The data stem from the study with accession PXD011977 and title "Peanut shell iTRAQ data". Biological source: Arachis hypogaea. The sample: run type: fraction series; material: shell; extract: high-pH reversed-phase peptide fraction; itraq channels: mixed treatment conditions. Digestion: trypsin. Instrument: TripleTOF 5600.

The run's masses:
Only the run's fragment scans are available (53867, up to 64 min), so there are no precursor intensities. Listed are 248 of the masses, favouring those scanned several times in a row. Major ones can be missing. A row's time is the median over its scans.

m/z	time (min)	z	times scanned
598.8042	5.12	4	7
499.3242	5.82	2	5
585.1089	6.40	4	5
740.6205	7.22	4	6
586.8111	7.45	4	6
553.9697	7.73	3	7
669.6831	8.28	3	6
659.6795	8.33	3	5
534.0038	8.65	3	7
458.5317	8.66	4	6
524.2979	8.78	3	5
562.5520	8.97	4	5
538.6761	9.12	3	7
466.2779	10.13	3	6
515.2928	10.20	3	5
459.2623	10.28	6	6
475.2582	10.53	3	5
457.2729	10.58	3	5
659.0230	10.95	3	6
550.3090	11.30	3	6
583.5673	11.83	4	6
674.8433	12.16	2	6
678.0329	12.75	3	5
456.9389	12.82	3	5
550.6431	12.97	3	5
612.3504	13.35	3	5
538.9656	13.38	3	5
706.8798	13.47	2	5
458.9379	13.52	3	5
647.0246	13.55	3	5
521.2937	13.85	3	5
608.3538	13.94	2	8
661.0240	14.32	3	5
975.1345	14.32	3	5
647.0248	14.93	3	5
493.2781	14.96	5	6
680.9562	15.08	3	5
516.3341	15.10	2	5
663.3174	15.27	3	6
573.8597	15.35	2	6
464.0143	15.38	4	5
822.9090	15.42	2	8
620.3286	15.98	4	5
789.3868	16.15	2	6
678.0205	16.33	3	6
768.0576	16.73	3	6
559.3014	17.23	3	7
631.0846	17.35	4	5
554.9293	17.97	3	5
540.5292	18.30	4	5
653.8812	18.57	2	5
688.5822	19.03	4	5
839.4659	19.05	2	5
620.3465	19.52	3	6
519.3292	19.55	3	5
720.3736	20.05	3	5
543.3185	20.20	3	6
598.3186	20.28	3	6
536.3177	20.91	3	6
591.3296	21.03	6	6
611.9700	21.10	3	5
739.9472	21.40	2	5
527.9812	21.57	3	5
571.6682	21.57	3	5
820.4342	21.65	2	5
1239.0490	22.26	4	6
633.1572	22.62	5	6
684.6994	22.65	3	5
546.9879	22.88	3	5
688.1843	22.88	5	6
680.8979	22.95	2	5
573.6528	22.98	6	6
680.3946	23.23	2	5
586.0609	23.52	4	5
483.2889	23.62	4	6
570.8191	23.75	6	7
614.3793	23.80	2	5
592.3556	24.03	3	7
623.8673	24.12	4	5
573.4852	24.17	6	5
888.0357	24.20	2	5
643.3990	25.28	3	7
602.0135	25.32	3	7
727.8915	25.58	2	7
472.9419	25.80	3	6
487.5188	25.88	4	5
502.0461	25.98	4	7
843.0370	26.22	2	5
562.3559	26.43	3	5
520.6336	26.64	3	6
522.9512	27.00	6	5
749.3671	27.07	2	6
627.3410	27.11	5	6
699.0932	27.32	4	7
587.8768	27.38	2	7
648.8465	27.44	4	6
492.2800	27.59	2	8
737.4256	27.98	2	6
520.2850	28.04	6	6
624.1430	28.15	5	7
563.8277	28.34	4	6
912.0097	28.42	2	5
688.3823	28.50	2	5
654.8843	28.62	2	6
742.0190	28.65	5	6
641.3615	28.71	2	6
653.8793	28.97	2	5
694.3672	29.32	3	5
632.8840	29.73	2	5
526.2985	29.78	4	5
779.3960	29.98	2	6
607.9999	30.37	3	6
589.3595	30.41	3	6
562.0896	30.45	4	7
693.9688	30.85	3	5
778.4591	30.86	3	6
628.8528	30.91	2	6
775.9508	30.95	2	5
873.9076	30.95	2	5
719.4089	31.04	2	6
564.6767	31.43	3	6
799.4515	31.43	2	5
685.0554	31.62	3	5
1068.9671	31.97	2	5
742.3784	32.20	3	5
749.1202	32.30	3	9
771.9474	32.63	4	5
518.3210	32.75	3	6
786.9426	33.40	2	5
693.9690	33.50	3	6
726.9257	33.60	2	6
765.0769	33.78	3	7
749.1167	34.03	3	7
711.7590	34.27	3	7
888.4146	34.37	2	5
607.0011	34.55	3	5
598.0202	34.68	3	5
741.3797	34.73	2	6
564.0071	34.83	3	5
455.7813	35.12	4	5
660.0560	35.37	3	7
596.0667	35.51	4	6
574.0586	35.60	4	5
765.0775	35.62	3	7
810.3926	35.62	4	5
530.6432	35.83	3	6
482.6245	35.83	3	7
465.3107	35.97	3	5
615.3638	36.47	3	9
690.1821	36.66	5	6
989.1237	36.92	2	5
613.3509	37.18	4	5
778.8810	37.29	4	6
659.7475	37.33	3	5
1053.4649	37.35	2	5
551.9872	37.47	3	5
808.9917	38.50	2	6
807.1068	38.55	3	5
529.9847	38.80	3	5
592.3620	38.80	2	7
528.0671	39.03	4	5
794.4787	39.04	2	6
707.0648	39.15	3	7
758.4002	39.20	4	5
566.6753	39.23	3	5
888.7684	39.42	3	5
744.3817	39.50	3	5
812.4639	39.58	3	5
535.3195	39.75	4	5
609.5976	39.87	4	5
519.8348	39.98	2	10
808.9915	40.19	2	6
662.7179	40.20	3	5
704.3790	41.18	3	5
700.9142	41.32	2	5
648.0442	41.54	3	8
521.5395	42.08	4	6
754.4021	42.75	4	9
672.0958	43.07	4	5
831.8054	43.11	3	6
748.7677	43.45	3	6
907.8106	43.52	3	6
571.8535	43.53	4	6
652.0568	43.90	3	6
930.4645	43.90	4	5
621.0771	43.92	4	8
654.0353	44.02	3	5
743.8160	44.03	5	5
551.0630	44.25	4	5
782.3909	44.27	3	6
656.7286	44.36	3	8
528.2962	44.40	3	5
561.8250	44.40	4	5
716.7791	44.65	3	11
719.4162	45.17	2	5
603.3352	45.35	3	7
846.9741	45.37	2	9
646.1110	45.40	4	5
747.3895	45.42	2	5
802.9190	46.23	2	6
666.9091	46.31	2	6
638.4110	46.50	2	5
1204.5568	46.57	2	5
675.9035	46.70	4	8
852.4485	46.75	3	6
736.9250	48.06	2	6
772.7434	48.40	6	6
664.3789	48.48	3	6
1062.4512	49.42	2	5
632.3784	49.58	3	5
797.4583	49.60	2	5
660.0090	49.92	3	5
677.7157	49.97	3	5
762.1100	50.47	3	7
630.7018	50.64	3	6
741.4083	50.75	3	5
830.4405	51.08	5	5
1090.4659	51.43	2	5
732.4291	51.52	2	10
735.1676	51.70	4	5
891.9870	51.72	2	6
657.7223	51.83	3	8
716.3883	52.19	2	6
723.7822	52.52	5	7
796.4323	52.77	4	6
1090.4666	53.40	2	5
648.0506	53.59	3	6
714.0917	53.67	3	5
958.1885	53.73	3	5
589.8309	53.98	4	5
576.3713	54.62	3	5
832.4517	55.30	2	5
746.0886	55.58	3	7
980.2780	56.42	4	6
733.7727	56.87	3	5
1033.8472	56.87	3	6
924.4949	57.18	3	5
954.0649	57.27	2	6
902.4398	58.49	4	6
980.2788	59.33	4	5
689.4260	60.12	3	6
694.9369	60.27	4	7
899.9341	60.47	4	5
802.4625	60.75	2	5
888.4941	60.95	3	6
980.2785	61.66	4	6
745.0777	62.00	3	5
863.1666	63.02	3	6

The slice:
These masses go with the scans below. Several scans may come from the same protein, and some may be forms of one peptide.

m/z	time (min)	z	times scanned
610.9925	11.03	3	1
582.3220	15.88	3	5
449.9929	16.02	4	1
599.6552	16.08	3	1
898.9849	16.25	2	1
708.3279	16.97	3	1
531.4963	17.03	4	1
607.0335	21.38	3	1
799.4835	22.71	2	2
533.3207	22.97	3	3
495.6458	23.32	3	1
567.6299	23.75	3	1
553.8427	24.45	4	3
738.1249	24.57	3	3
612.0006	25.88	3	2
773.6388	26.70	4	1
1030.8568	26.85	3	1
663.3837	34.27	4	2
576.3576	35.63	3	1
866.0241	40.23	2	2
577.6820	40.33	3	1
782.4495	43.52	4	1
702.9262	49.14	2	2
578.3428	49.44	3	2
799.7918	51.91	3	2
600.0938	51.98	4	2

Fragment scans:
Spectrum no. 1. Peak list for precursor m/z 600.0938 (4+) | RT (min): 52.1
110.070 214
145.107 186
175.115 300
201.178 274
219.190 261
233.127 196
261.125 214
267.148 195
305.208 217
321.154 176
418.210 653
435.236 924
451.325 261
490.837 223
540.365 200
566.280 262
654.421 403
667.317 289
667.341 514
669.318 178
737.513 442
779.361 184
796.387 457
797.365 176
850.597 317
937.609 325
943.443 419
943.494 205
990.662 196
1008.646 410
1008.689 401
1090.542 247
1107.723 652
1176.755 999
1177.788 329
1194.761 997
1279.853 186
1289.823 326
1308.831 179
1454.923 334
Suggested sequence: [iTRAQ8plex]-K[iTRAQ8plex]ISAVSIFFETMPYR, probability 99%
From: Serine hydroxymethyltransferase (Ahy_Scaffold1g107467, A0A444WW04)
Interpreted peaks: int(PY-CO) at 233.13, int(PY) at 261.13, y2-NH3 at 321.15, y3-NH3 at 418.21, y3 at 435.24, y4 at 566.28, b7++ at 654.42, y5 at 667.32, b1 at 737.51, b2 at 850.60, y7 at 943.44, b4-H2O at 990.66, b4 at 1008.65, b5 at 1107.72, b6-H2O at 1176.76, b6 at 1194.76, b7-H2O at 1289.82, b8 at 1454.92

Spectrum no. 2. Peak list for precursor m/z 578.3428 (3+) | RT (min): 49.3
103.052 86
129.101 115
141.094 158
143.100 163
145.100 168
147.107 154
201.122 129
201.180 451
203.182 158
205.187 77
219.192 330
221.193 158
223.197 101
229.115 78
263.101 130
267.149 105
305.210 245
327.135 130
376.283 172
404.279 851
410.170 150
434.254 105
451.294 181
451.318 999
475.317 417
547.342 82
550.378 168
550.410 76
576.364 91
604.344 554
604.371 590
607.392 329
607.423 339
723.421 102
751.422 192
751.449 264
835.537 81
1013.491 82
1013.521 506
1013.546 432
Suggested sequence: [iTRAQ8plex]-VAEFFDLGVK[iTRAQ8plex], probability 99%
From: a variant or close relative of Serine hydroxymethyltransferase (Ahy_Scaffold1g107467, A0A444WW04)
Interpreted peaks: int(DL-CO) at 201.12, int(DL) at 229.12, int(FD) at 263.10, tag ion at 305.21, a1 at 376.28, b1 at 404.28, int(FFD) at 410.17, y1 at 451.32, b2 at 475.32, y2 at 550.38, a3 at 576.36, b3 at 604.37, b4 at 751.42, b6 at 1013.52

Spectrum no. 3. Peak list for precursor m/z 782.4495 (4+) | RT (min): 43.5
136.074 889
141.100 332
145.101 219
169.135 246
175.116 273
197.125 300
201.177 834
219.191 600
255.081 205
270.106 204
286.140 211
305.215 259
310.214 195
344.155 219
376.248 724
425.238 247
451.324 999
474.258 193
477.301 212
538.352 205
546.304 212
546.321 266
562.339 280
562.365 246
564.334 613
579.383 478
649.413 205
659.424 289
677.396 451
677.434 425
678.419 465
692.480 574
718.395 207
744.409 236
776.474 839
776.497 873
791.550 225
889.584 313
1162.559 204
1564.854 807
Suggested sequence: [iTRAQ8plex]-ATSLVIDGGGGSTTVAPVLDGYVLQK[iTRAQ8plex], probability 60% or something unlisted, probability 40%
From: Actin-related protein 4 (Ahy_A03g014314, A0A445DXG0), if the peptide is right
Interpreted peaks: immonium Y at 136.07, int(IDG) at 286.14, tag ion at 305.22, int(PVL) at 310.21, b1 at 376.25, y1 at 451.32, b2 at 477.30, b3-H2O at 546.32, y2-NH3 at 562.37, b3 at 564.33, y2 at 579.38, y3 at 692.48, b5 at 776.47, y4 at 791.55, b6 at 889.58

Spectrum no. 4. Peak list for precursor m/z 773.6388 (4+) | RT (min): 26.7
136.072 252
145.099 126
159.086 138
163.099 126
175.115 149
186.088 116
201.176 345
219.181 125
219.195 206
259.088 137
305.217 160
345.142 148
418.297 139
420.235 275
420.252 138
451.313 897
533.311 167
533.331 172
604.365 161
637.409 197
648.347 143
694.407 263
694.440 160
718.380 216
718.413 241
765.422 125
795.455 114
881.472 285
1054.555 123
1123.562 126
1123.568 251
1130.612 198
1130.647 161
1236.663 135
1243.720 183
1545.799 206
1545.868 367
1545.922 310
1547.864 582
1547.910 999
Suggested sequence: [iTRAQ8plex]-DIANYNQLETQDEAQEETGWK[iTRAQ8plex] as its M+1 isotope, probability 90%
From: Transmembrane 9 superfamily member (Ahy_B09g095194, A0A444XD67)
Interpreted peaks: int(TQD) at 345.14, b1 at 420.24, y1 at 451.31, b2 at 533.33, b3 at 604.37, y2 at 637.41, y3 at 694.41, b4 at 718.41, y4 at 795.46, b5 at 881.47, b7 at 1123.57, b8 at 1236.66

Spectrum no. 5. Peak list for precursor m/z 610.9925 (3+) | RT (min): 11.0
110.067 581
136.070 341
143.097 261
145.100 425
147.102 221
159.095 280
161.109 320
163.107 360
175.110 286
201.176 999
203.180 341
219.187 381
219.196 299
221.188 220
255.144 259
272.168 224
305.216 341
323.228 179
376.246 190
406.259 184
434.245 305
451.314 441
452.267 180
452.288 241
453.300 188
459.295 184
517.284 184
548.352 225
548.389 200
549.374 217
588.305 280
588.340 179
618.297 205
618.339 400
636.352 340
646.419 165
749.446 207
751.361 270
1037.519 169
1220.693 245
Suggested sequence: [iTRAQ8plex]-ETTIETTYTTNPR, probability 90%
From: Uncharacterized protein (Ahy_A04g021572, A0A445DKS0)
Interpreted peaks: y2-NH3 at 255.14, y2 at 272.17, a1 at 406.26, b1 at 434.25, b2-H2O at 517.28, y5 at 588.31, b3-H2O at 618.34, b3 at 636.35, b4 at 749.45, y6 at 751.36

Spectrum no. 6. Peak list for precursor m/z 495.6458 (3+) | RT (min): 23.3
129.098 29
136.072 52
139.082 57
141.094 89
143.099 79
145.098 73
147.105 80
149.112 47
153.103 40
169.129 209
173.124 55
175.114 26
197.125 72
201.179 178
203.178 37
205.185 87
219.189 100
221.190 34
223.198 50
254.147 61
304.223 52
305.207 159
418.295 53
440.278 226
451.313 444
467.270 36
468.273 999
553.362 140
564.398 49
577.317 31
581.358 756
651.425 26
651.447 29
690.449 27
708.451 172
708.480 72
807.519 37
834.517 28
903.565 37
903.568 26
Suggested sequence: [iTRAQ8plex]-YLPVGSLK[iTRAQ8plex], probability 99%
From: FAS1 domain-containing protein (Ahy_A04g018545, A0A445DDZ5)
Interpreted peaks: immonium Y at 136.07, int(PV) at 197.13, int(PVG) at 254.15, a1 at 440.28, y1 at 451.31, b1 at 468.27, a2 at 553.36, y2 at 564.40, b2 at 581.36, y3 at 651.43, y4-H2O at 690.45, y4 at 708.45, y5 at 807.52

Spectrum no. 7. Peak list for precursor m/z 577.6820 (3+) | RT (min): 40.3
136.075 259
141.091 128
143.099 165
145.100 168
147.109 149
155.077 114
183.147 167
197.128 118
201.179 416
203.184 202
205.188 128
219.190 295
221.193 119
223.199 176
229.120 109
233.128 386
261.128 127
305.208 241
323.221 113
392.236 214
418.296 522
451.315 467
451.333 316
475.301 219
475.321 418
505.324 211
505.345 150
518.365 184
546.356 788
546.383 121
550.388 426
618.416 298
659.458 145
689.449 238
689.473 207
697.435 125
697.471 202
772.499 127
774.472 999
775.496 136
Suggested sequence: [iTRAQ8plex]-LGAIDPYFVK[iTRAQ8plex], probability 99%
From: UDP-arabinopyranose mutase (Ahy_A05g024137, A0A445D5H5)
Interpreted peaks: immonium Y at 136.08, int(ID) at 229.12, b1 at 418.30, y1 at 451.32, b2 at 475.32, a3 at 518.37, b3 at 546.36, y2 at 550.39, b5 at 774.47

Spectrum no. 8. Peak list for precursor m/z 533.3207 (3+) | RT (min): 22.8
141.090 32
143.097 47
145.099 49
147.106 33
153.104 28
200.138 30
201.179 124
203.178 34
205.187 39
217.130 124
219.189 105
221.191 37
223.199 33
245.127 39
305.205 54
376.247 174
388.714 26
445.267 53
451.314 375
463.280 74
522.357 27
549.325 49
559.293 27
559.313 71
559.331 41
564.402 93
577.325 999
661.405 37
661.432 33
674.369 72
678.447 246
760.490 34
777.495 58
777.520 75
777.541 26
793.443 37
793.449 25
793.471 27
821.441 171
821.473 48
Suggested sequence: [iTRAQ8plex]-ASNPFVNLK[iTRAQ8plex], probability 99%
From: UDP-arabinopyranose mutase (Ahy_A05g024137, A0A445D5H5)
Interpreted peaks: int(PF) at 245.13, b1 at 376.25, b2-H2O at 445.27, y1 at 451.31, b2 at 463.28, a3 at 549.33, b3-H2O at 559.31, y2 at 564.40, b3 at 577.33, b4 at 674.37, y3 at 678.45, y4-NH3 at 760.49, y4 at 777.52, a5 at 793.45, b5 at 821.44

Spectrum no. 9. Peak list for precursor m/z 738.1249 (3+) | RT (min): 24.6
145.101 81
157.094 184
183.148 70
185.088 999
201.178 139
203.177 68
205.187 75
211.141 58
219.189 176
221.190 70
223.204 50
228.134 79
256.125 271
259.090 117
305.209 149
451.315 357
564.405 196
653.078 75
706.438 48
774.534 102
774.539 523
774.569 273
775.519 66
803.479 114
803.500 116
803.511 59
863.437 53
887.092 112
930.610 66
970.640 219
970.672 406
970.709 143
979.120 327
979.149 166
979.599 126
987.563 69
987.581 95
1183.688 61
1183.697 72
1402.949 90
Suggested sequence: [Acetyl]-AAAPSPSSVK[iTRAQ8plex]PVPLLK[iTRAQ8plex], probability 99%
From: UDP-arabinopyranose mutase (Ahy_A05g024137, A0A445D5H5)
Interpreted peaks: a3 at 228.13, b3 at 256.13, y1 at 451.32, y2 at 564.41, y13+++ at 653.08, int(SSVK[iTRAQ8plex]) at 706.44, y4 at 774.54, y11++ at 887.09, y12++ at 930.61, y6 at 970.67, y13++ at 979.12, y7 at 1402.95

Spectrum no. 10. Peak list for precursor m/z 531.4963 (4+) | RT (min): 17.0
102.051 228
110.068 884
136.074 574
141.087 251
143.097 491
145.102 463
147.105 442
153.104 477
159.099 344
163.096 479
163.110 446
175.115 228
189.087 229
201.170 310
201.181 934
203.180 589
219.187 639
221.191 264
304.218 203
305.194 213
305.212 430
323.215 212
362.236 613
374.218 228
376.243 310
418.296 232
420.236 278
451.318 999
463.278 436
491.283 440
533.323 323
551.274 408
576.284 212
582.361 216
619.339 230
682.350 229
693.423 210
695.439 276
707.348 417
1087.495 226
Suggested sequence: [iTRAQ8plex]-GELDGEMGDAHMAMQAR, probability 90%
From: RecA family profile 2 domain-containing protein (Ahy_B03g065513, A0A445A1U5)
Interpreted peaks: b1 at 362.24, y3 at 374.22, a2 at 463.28, b2 at 491.28, y5 at 576.28, y6 at 707.35, y10 at 1087.50

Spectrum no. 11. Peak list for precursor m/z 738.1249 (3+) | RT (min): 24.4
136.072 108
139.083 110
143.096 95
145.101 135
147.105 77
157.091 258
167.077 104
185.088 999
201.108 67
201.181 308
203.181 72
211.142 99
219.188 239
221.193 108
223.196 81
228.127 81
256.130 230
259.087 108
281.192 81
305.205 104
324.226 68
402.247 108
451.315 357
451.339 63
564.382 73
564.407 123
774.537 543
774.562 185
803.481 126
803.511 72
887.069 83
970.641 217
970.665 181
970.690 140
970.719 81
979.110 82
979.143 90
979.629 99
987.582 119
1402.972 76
Same precursor as scan 9 and at about the same time. The peaks in common include that scan's b3, y1, y2, y4, y6, y7 and y13++.
Suggested sequence: [Acetyl]-AAAPSPSSVK[iTRAQ8plex]PVPLLK[iTRAQ8plex], probability 99%
From: UDP-arabinopyranose mutase (Ahy_A05g024137, A0A445D5H5)
Interpreted peaks: b2 at 185.09, int(PL) at 211.14, b3 at 256.13, int(PLL) at 324.23, y1 at 451.32, y2 at 564.41, y4 at 774.54, y11++ at 887.07, y6 at 970.67, y13++ at 979.11, y7 at 1402.97

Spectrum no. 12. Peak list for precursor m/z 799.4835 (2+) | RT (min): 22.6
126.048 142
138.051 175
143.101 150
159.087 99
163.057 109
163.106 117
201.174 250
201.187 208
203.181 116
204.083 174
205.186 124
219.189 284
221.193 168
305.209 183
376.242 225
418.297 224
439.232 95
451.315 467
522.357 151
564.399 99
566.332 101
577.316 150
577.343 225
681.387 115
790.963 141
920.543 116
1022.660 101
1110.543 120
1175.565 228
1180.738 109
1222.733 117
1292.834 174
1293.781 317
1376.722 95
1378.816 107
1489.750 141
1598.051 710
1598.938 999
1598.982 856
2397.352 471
Same neutral mass as scan 8, at another charge and at about the same time. Shared peaks include that scan's b3, y1 and y2.
Suggested sequence: [iTRAQ8plex]-ASNPFVNLK[iTRAQ8plex], probability 90%
From: UDP-arabinopyranose mutase (Ahy_A05g024137, A0A445D5H5)
Interpreted peaks: y1 at 451.32, y2 at 564.40, b3 at 577.32, p-NH3++ at 790.96, y8 at 1222.73

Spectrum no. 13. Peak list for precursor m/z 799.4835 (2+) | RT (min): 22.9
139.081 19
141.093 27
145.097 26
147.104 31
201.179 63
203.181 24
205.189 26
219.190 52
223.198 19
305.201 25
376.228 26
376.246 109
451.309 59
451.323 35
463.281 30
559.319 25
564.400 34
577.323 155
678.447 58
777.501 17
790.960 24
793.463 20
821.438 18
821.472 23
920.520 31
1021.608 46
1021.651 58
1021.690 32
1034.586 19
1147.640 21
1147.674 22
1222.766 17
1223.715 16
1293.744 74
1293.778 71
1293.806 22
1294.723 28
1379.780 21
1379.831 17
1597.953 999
The same precursor as scan 12 and at about the same time. Recurring here: scan 12's b3, y1 and y2.
Suggested sequence: [iTRAQ8plex]-ASNPFVNLK[iTRAQ8plex], probability 99%
From: UDP-arabinopyranose mutase (Ahy_A05g024137, A0A445D5H5)
Interpreted peaks: b1 at 376.25, y1 at 451.32, b2 at 463.28, b3-H2O at 559.32, y2 at 564.40, b3 at 577.32, y3 at 678.45, y4 at 777.50, p-NH3++ at 790.96, b5 at 821.44, b6 at 920.52, y6 at 1021.65, b8 at 1147.64, p at 1597.95

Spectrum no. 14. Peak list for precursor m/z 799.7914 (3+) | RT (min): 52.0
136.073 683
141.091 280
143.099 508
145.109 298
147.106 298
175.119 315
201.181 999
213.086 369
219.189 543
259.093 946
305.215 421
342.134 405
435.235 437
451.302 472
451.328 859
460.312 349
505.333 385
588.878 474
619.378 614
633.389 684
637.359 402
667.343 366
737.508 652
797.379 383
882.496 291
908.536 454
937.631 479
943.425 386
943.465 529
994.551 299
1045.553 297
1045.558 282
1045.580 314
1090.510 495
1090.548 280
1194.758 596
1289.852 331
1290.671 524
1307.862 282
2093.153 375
Same neutral mass as scan 1, in a different charge state and at about the same time. Shared peaks include that scan's b1, b6, y3 and y7.
Suggested sequence: [iTRAQ8plex]-K[iTRAQ8plex]ISAVSIFFETMPYR, probability 99%
From: Serine hydroxymethyltransferase (Ahy_Scaffold1g107467, A0A444WW04)
Interpreted peaks: immonium Y at 136.07, y1 at 175.12, tag ion at 305.22, y3 at 435.24, b3-H2O++ at 460.31, b6-H2O++ at 588.88, b1 at 737.51, b3 at 937.63, y7 at 943.43, y8 at 1090.51, b6 at 1194.76, b7-H2O at 1289.85, b7 at 1307.86

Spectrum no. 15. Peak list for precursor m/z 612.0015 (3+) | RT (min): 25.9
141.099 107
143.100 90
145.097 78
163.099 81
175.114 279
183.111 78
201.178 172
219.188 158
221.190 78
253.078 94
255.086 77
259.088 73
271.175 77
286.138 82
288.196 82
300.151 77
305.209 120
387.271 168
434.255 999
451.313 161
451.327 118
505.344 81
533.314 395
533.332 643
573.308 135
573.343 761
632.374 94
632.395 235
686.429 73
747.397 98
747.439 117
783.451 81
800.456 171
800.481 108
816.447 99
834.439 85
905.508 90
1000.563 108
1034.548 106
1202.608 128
Suggested sequence: [iTRAQ8plex]-EVVN[Deamidated]SAENLGEVLR, probability 95%
From: Transmembrane 9 superfamily member (Ahy_B09g095194, A0A444XD67)
Interpreted peaks: y2-NH3 at 271.18, y3 at 387.27, b1 at 434.26, b2 at 533.33, y5 at 573.34, b3 at 632.40, y6 at 686.43, y7-NH3 at 783.45, y7 at 800.46, b5-H2O at 816.45, b5 at 834.44, b6 at 905.51, y9 at 1000.56, b7 at 1034.55, y11 at 1202.61

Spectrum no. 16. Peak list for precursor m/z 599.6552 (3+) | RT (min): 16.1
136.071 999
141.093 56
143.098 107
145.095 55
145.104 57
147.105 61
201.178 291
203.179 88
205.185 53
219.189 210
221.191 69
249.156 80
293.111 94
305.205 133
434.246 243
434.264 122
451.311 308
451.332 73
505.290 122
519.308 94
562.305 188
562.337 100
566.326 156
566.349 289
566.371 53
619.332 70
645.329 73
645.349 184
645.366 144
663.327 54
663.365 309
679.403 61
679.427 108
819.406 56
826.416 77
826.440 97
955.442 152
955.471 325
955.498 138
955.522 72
Suggested sequence: [iTRAQ8plex]-EAGTYEYLDK[iTRAQ8plex], probability 99%
From: glutamate-1-semialdehyde 2,1-aminomutase (Ahy_A03g016588, A0A445E3R9)
Interpreted peaks: b1 at 434.26, y1 at 451.31, b2 at 505.29, b3 at 562.31, y2 at 566.35, b4-H2O at 645.35, b4 at 663.37, y3 at 679.43, b5 at 826.42, b6 at 955.47

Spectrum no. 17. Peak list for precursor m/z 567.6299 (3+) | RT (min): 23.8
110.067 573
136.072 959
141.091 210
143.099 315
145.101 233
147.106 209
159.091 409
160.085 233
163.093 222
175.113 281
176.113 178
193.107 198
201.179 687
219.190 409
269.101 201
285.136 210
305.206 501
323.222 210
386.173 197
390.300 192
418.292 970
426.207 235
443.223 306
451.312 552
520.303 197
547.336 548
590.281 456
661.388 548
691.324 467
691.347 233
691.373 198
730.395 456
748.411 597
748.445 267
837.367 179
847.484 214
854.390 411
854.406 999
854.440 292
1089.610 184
Suggested sequence: [iTRAQ8plex]-IENSVYTFHMR, probability 99%
From: Transmembrane 9 superfamily member (Ahy_B09g095194, A0A444XD67)
Interpreted peaks: a1 at 390.30, b1 at 418.29, y3 at 443.22, b2 at 547.34, y4 at 590.28, b3 at 661.39, y5 at 691.32, b4-H2O at 730.40, b4 at 748.41, y6-NH3 at 837.37, b5 at 847.48, y6 at 854.41

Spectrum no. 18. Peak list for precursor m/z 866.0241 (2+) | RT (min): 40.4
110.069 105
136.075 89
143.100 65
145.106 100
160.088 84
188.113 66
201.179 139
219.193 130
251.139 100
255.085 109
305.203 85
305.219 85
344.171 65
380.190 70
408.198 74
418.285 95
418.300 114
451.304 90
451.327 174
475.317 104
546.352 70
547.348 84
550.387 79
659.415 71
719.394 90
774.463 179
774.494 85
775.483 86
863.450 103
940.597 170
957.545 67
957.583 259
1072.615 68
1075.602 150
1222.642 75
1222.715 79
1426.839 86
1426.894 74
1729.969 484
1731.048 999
Same neutral mass as scan 7, at another charge and at about the same time. The peaks in common include that scan's b1, b2, b3, b5 and y2.
Suggested sequence: [iTRAQ8plex]-LGAIDPYFVK[iTRAQ8plex], probability 99%
From: UDP-arabinopyranose mutase (Ahy_A05g024137, A0A445D5H5)
Interpreted peaks: immonium Y at 136.08, b1 at 418.30, b2 at 475.32, b3 at 546.35, y2 at 550.39, b5 at 774.46, y5 at 957.58, y6 at 1072.62

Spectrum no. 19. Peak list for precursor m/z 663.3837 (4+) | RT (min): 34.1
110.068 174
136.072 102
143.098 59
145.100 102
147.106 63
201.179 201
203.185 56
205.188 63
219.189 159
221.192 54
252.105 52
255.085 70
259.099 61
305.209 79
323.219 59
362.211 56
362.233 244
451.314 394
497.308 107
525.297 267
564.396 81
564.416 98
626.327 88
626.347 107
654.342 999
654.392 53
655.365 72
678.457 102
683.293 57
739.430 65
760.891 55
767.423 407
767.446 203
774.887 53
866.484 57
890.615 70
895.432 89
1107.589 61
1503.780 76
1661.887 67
Suggested sequence: [iTRAQ8plex]-GYELVSGGTENHLVLVNLK[iTRAQ8plex], probability 99%
From: Serine hydroxymethyltransferase (Ahy_Scaffold1g107467, A0A444WW04)
Interpreted peaks: b1 at 362.23, y1 at 451.31, a2 at 497.31, b2 at 525.30, y2 at 564.40, a3 at 626.35, b3 at 654.34, y3 at 678.46, a4 at 739.43, b4 at 767.42, b12++ at 774.89, b5 at 866.48, y5 at 890.62

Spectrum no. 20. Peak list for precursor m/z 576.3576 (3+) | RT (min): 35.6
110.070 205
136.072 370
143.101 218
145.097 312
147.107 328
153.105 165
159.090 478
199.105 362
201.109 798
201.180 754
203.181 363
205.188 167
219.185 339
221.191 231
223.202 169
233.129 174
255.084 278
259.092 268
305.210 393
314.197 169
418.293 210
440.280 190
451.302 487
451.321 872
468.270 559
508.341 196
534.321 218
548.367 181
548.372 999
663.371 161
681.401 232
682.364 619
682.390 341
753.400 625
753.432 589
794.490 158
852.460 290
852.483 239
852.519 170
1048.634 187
Suggested sequence: [iTRAQ8plex]-YVDAVLTIPK[iTRAQ8plex], probability 99%
From: UDP-arabinopyranose mutase (Ahy_A05g024137, A0A445D5H5)
Interpreted peaks: tag ion at 305.21, a1 at 440.28, y1 at 451.32, b1 at 468.27, y2 at 548.37, b3 at 682.36, b4 at 753.40, b5 at 852.48

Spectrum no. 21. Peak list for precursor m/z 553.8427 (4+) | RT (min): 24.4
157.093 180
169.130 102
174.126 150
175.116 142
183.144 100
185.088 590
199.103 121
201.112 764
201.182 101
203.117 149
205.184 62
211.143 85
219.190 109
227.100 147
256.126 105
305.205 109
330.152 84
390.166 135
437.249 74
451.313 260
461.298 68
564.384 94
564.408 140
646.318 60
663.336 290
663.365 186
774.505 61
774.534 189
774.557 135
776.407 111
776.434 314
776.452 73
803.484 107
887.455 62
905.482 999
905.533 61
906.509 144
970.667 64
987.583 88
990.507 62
Same neutral mass as scan 9, at another charge and at about the same time. Recurring here: that scan's b3, y1, y2, y4 and y6.
Suggested sequence: [Acetyl]-AAAPSPSSVK[iTRAQ8plex]PVPLLK[iTRAQ8plex], probability 90%
From: UDP-arabinopyranose mutase (Ahy_A05g024137, A0A445D5H5)
Interpreted peaks: a2 at 157.09, b2 at 185.09, b3 at 256.13, y1 at 451.31, y2 at 564.41, y4 at 774.53, y6 at 970.67

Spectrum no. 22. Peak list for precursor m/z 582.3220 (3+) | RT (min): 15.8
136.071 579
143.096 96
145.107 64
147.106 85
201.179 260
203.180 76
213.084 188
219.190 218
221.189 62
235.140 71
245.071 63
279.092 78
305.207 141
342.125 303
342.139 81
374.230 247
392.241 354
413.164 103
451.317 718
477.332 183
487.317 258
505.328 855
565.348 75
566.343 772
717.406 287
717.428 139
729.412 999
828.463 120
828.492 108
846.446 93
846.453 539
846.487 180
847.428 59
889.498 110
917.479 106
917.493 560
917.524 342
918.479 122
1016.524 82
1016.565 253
Suggested sequence: [iTRAQ8plex]-SLPDEAVYDK[iTRAQ8plex], probability 99%
From: Serine hydroxymethyltransferase (Ahy_Scaffold1g107467, A0A444WW04)
Interpreted peaks: b1 at 392.24, int(PDEA) at 413.16, y1 at 451.32, a2 at 477.33, b2-H2O at 487.32, b2 at 505.33, y2 at 566.34, b4 at 717.41, y3 at 729.41, y4 at 828.46, b5 at 846.45, b6 at 917.49, b7 at 1016.57

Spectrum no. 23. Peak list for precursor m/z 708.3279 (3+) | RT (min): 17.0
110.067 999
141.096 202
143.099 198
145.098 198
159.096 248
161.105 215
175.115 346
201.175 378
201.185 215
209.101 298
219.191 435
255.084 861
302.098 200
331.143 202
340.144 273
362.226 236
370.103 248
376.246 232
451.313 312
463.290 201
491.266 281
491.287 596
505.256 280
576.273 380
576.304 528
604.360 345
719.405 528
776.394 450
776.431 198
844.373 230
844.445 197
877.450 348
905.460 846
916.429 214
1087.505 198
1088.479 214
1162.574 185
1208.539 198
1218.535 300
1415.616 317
Suggested sequence: [iTRAQ8plex]-GELDGEMGDAHMAMQAR, probability 90%
From: RecA family profile 2 domain-containing protein (Ahy_B03g065513, A0A445A1U5)
Interpreted peaks: a2 at 463.29, y4 at 505.26, b3 at 604.36, b5 at 776.39, b6 at 905.46, b9 at 1208.54, y11 at 1218.54

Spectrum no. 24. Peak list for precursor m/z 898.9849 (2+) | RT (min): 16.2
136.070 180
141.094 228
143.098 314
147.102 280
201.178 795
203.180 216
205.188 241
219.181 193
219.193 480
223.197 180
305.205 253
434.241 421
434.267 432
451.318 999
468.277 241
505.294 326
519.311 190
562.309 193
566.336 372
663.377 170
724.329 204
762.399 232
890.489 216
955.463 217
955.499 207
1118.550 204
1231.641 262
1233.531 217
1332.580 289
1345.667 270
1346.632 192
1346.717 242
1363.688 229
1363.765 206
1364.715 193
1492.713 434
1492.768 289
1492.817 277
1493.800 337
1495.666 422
Same neutral mass as scan 16, in a different charge state and at about the same time. Shared peaks include that scan's b2, b3, b6, y1 and y2.
Suggested sequence: [iTRAQ8plex]-EAGTYEYLDK[iTRAQ8plex], probability 99%
From: glutamate-1-semialdehyde 2,1-aminomutase (Ahy_A03g016588, A0A445E3R9)
Interpreted peaks: y1 at 451.32, b2 at 505.29, b3 at 562.31, y2 at 566.34, b6 at 955.46, b7 at 1118.55, y9-H2O at 1345.67, b9 at 1346.63, y9 at 1363.69

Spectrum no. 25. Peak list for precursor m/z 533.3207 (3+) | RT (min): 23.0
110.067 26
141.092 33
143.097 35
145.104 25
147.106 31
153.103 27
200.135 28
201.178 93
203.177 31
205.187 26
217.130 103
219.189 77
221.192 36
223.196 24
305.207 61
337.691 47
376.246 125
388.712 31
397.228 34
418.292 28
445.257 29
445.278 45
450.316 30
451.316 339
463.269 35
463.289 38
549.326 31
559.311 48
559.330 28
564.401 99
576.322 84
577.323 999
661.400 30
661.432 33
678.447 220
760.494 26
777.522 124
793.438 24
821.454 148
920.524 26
The same precursor as scan 8 and at about the same time. Shared peaks include that scan's b1, b2, b3, b5, y1, y2, y3 and y4.
Suggested sequence: [iTRAQ8plex]-ASNPFVNLK[iTRAQ8plex], probability 99%
From: UDP-arabinopyranose mutase (Ahy_A05g024137, A0A445D5H5)
Interpreted peaks: b1 at 376.25, b2-H2O at 445.28, y1 at 451.32, b2 at 463.29, a3 at 549.33, b3-H2O at 559.31, y2 at 564.40, b3 at 577.32, y3-NH3 at 661.43, y3 at 678.45, y4-NH3 at 760.49, y4 at 777.52, b5 at 821.45, b6 at 920.52

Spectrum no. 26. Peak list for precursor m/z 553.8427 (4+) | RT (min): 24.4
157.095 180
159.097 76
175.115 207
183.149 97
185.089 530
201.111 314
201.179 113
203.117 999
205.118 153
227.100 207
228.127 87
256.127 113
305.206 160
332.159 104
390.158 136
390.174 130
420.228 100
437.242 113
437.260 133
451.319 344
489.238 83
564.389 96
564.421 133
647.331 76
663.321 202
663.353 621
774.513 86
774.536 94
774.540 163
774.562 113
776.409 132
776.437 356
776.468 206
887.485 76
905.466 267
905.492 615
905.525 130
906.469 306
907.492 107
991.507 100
Same precursor as scan 21 and at about the same time. Shared peaks include that scan's b2, b3, y1 and y4.
Suggested sequence: [Acetyl]-AAAPSPSSVK[iTRAQ8plex]PVPLLK[iTRAQ8plex], probability 90%
From: UDP-arabinopyranose mutase (Ahy_A05g024137, A0A445D5H5)
Interpreted peaks: a2 at 157.10, b2 at 185.09, b3 at 256.13, y1 at 451.32, y4 at 774.54

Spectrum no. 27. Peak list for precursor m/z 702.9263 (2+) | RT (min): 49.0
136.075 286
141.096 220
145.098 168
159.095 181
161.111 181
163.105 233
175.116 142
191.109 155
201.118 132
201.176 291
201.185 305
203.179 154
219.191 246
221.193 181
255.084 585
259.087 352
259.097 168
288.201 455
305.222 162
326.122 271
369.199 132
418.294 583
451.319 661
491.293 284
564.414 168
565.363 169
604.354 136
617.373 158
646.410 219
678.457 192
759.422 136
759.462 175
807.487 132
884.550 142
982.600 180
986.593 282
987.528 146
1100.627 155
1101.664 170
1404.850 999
Suggested sequence: [iTRAQ8plex]-IIDIVSGDLR, probability 45% or [iTRAQ8plex]-ILDNGHK[iTRAQ8plex], probability 10% or something unlisted, probability 45%
Different peptides fit this precursor.
From: ABC transporter B family member (Ahy_B01g056619, A0A445AZ78), if the peptide is right
Interpreted peaks under the best match: y1 at 175.12, y2 at 288.20, b1 at 418.29, b3 at 646.41, y7 at 759.42, y9 at 987.53

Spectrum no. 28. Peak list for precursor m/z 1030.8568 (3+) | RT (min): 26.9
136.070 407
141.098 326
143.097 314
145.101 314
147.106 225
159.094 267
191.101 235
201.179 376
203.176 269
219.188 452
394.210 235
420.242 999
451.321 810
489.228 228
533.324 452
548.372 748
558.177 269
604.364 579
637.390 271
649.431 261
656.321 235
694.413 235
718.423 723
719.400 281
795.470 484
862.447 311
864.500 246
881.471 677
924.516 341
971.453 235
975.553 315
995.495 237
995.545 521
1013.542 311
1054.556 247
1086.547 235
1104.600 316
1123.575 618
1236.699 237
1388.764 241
Suggested sequence: [iTRAQ8plex]-DIANYNQLETQDEAQEETGWK[iTRAQ8plex], probability 99%
From: Transmembrane 9 superfamily member (Ahy_B09g095194, A0A444XD67)
Interpreted peaks: immonium W at 159.09, b1 at 420.24, y1 at 451.32, b2 at 533.32, b3 at 604.36, y4 at 795.47, b5 at 881.47, y5 at 924.52, b7 at 1123.58

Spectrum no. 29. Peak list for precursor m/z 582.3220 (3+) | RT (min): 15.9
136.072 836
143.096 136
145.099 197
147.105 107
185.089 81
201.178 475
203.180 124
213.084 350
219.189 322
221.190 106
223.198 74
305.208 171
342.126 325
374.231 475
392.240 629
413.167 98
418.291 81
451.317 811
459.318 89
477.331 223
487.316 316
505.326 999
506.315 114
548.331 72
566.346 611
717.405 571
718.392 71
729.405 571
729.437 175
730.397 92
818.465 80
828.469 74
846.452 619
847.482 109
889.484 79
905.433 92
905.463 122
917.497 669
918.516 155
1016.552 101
Same precursor as scan 22 and at about the same time. The peaks in common include that scan's b4, b5, b6, b7, y1, y2, y3 and y4.
Suggested sequence: [iTRAQ8plex]-SLPDEAVYDK[iTRAQ8plex], probability 99%
From: Serine hydroxymethyltransferase (Ahy_Scaffold1g107467, A0A444WW04)
Interpreted peaks: int(PD) at 213.08, int(PDE) at 342.13, b1 at 392.24, int(PDEA) at 413.17, y1 at 451.32, a2 at 477.33, b2-H2O at 487.32, b2 at 505.33, y2-H2O at 548.33, y2 at 566.35, b4 at 717.41, y3 at 729.41, y4 at 828.47, b5 at 846.45, a6 at 889.48, b6 at 917.50, b7 at 1016.55

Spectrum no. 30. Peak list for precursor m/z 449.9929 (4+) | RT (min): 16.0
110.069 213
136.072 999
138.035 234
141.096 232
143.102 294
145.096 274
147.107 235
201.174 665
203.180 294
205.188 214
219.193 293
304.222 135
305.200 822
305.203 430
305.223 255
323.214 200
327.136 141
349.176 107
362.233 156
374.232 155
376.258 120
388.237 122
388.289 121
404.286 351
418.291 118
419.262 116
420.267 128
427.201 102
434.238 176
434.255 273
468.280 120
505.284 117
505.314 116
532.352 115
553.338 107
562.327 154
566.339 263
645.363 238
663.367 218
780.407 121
The same neutral mass as scan 16, at another charge and at about the same time. Shared peaks include scan 16's b1, b2, b4 and y2.
Suggested sequence: [iTRAQ8plex]-EAGTYEYLDK[iTRAQ8plex], probability 90%
From: glutamate-1-semialdehyde 2,1-aminomutase (Ahy_A03g016588, A0A445E3R9)
Interpreted peaks: b1 at 434.26, b2 at 505.28, y2 at 566.34, b4-H2O at 645.36, b4 at 663.37

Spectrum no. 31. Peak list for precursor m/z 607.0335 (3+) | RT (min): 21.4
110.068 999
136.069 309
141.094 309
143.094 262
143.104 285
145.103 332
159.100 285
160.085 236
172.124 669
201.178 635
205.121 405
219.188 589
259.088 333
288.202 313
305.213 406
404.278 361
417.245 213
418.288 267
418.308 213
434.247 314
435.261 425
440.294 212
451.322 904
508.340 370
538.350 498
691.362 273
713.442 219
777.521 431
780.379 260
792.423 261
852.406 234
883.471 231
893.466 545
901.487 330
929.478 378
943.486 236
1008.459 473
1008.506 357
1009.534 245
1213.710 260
Suggested sequence: [iTRAQ8plex]-VIC[Carbamidomethyl]DHLGLGVK[iTRAQ8plex], probability 98%
From: UDP-arabinopyranose mutase (Ahy_A05g024137, A0A445D5H5)
Interpreted peaks: immonium H at 110.07, tag ion at 305.21, b1 at 404.28, y1 at 451.32, y5 at 777.52, b4 at 792.42, a5 at 901.49, b5 at 929.48

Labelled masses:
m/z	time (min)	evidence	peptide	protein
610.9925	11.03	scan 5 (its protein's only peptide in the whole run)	[iTRAQ8plex]-ETTIETTYTTNPR	Uncharacterized protein (A0A445DKS0) (rests on one peptide)
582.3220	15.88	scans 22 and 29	[iTRAQ8plex]-SLPDEAVYDK[iTRAQ8plex]	Serine hydroxymethyltransferase (A0A444WW04)
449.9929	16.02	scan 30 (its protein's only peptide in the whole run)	[iTRAQ8plex]-EAGTYEYLDK[iTRAQ8plex]	glutamate-1-semialdehyde 2,1-aminomutase (A0A445E3R9) (rests on one peptide)
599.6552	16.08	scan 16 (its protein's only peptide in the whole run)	[iTRAQ8plex]-EAGTYEYLDK[iTRAQ8plex]	glutamate-1-semialdehyde 2,1-aminomutase (A0A445E3R9) (rests on one peptide)
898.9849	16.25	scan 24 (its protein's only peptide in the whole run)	[iTRAQ8plex]-EAGTYEYLDK[iTRAQ8plex]	glutamate-1-semialdehyde 2,1-aminomutase (A0A445E3R9) (rests on one peptide)
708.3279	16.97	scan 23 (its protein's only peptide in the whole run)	[iTRAQ8plex]-GELDGEMGDAHMAMQAR	RecA family profile 2 domain-containing protein (A0A445A1U5) (rests on one peptide)
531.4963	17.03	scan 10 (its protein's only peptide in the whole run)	[iTRAQ8plex]-GELDGEMGDAHMAMQAR	RecA family profile 2 domain-containing protein (A0A445A1U5) (rests on one peptide)
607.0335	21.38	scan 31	[iTRAQ8plex]-VIC[Carbamidomethyl]DHLGLGVK[iTRAQ8plex]	UDP-arabinopyranose mutase (A0A445D5H5)
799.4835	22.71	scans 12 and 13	[iTRAQ8plex]-ASNPFVNLK[iTRAQ8plex]	UDP-arabinopyranose mutase (A0A445D5H5)
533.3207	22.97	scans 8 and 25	[iTRAQ8plex]-ASNPFVNLK[iTRAQ8plex]	UDP-arabinopyranose mutase (A0A445D5H5)
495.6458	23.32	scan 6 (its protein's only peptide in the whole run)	[iTRAQ8plex]-YLPVGSLK[iTRAQ8plex]	FAS1 domain-containing protein (A0A445DDZ5) (rests on one peptide)
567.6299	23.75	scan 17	[iTRAQ8plex]-IENSVYTFHMR	Transmembrane 9 superfamily member (A0A444XD67)
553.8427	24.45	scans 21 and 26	[Acetyl]-AAAPSPSSVK[iTRAQ8plex]PVPLLK[iTRAQ8plex]	UDP-arabinopyranose mutase (A0A445D5H5)
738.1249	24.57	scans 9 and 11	[Acetyl]-AAAPSPSSVK[iTRAQ8plex]PVPLLK[iTRAQ8plex]	UDP-arabinopyranose mutase (A0A445D5H5)
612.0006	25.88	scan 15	[iTRAQ8plex]-EVVN[Deamidated]SAENLGEVLR	Transmembrane 9 superfamily member (A0A444XD67)
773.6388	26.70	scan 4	[iTRAQ8plex]-DIANYNQLETQDEAQEETGWK[iTRAQ8plex] as its M+1 isotope	Transmembrane 9 superfamily member (A0A444XD67)
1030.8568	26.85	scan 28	[iTRAQ8plex]-DIANYNQLETQDEAQEETGWK[iTRAQ8plex]	Transmembrane 9 superfamily member (A0A444XD67)
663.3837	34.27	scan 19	[iTRAQ8plex]-GYELVSGGTENHLVLVNLK[iTRAQ8plex]	Serine hydroxymethyltransferase (A0A444WW04)
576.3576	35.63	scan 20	[iTRAQ8plex]-YVDAVLTIPK[iTRAQ8plex]	UDP-arabinopyranose mutase (A0A445D5H5)
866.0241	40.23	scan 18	[iTRAQ8plex]-LGAIDPYFVK[iTRAQ8plex]	UDP-arabinopyranose mutase (A0A445D5H5)
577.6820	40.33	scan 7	[iTRAQ8plex]-LGAIDPYFVK[iTRAQ8plex]	UDP-arabinopyranose mutase (A0A445D5H5)
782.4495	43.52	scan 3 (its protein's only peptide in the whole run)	[iTRAQ8plex]-ATSLVIDGGGGSTTVAPVLDGYVLQK[iTRAQ8plex] (uncertain)	Actin-related protein 4 (A0A445DXG0), if the peptide is right (rests on one peptide)
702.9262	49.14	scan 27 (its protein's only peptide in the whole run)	[iTRAQ8plex]-IIDIVSGDLR (only a guess)	ABC transporter B family member (A0A445AZ78), if the peptide is right (rests on one peptide)
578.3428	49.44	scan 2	[iTRAQ8plex]-VAEFFDLGVK[iTRAQ8plex]	a variant or close relative of Serine hydroxymethyltransferase (A0A444WW04)
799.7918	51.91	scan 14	[iTRAQ8plex]-K[iTRAQ8plex]ISAVSIFFETMPYR	Serine hydroxymethyltransferase (A0A444WW04)
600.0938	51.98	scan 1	[iTRAQ8plex]-K[iTRAQ8plex]ISAVSIFFETMPYR	Serine hydroxymethyltransferase (A0A444WW04)

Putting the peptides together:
- Scans 1, 2, 14, 19, 22 and 29: 4 peptides of Serine hydroxymethyltransferase (Ahy_Scaffold1g107467, A0A444WW04) or of its close relatives.
- Scans 4, 15, 17 and 28: 3 peptides of Transmembrane 9 superfamily member (Ahy_B09g095194, A0A444XD67). These scans cover residues 155-168, 172-182 and 390-410 of its 724 residues.
- Scans 7, 8, 9, 11, 12, 13, 18, 20, 21, 25, 26 and 31: 5 peptides of UDP-arabinopyranose mutase (Ahy_A05g024137, A0A445D5H5). These scans cover residues 2-17, 197-206, 253-263, 274-282 and 325-334 of its 371 residues.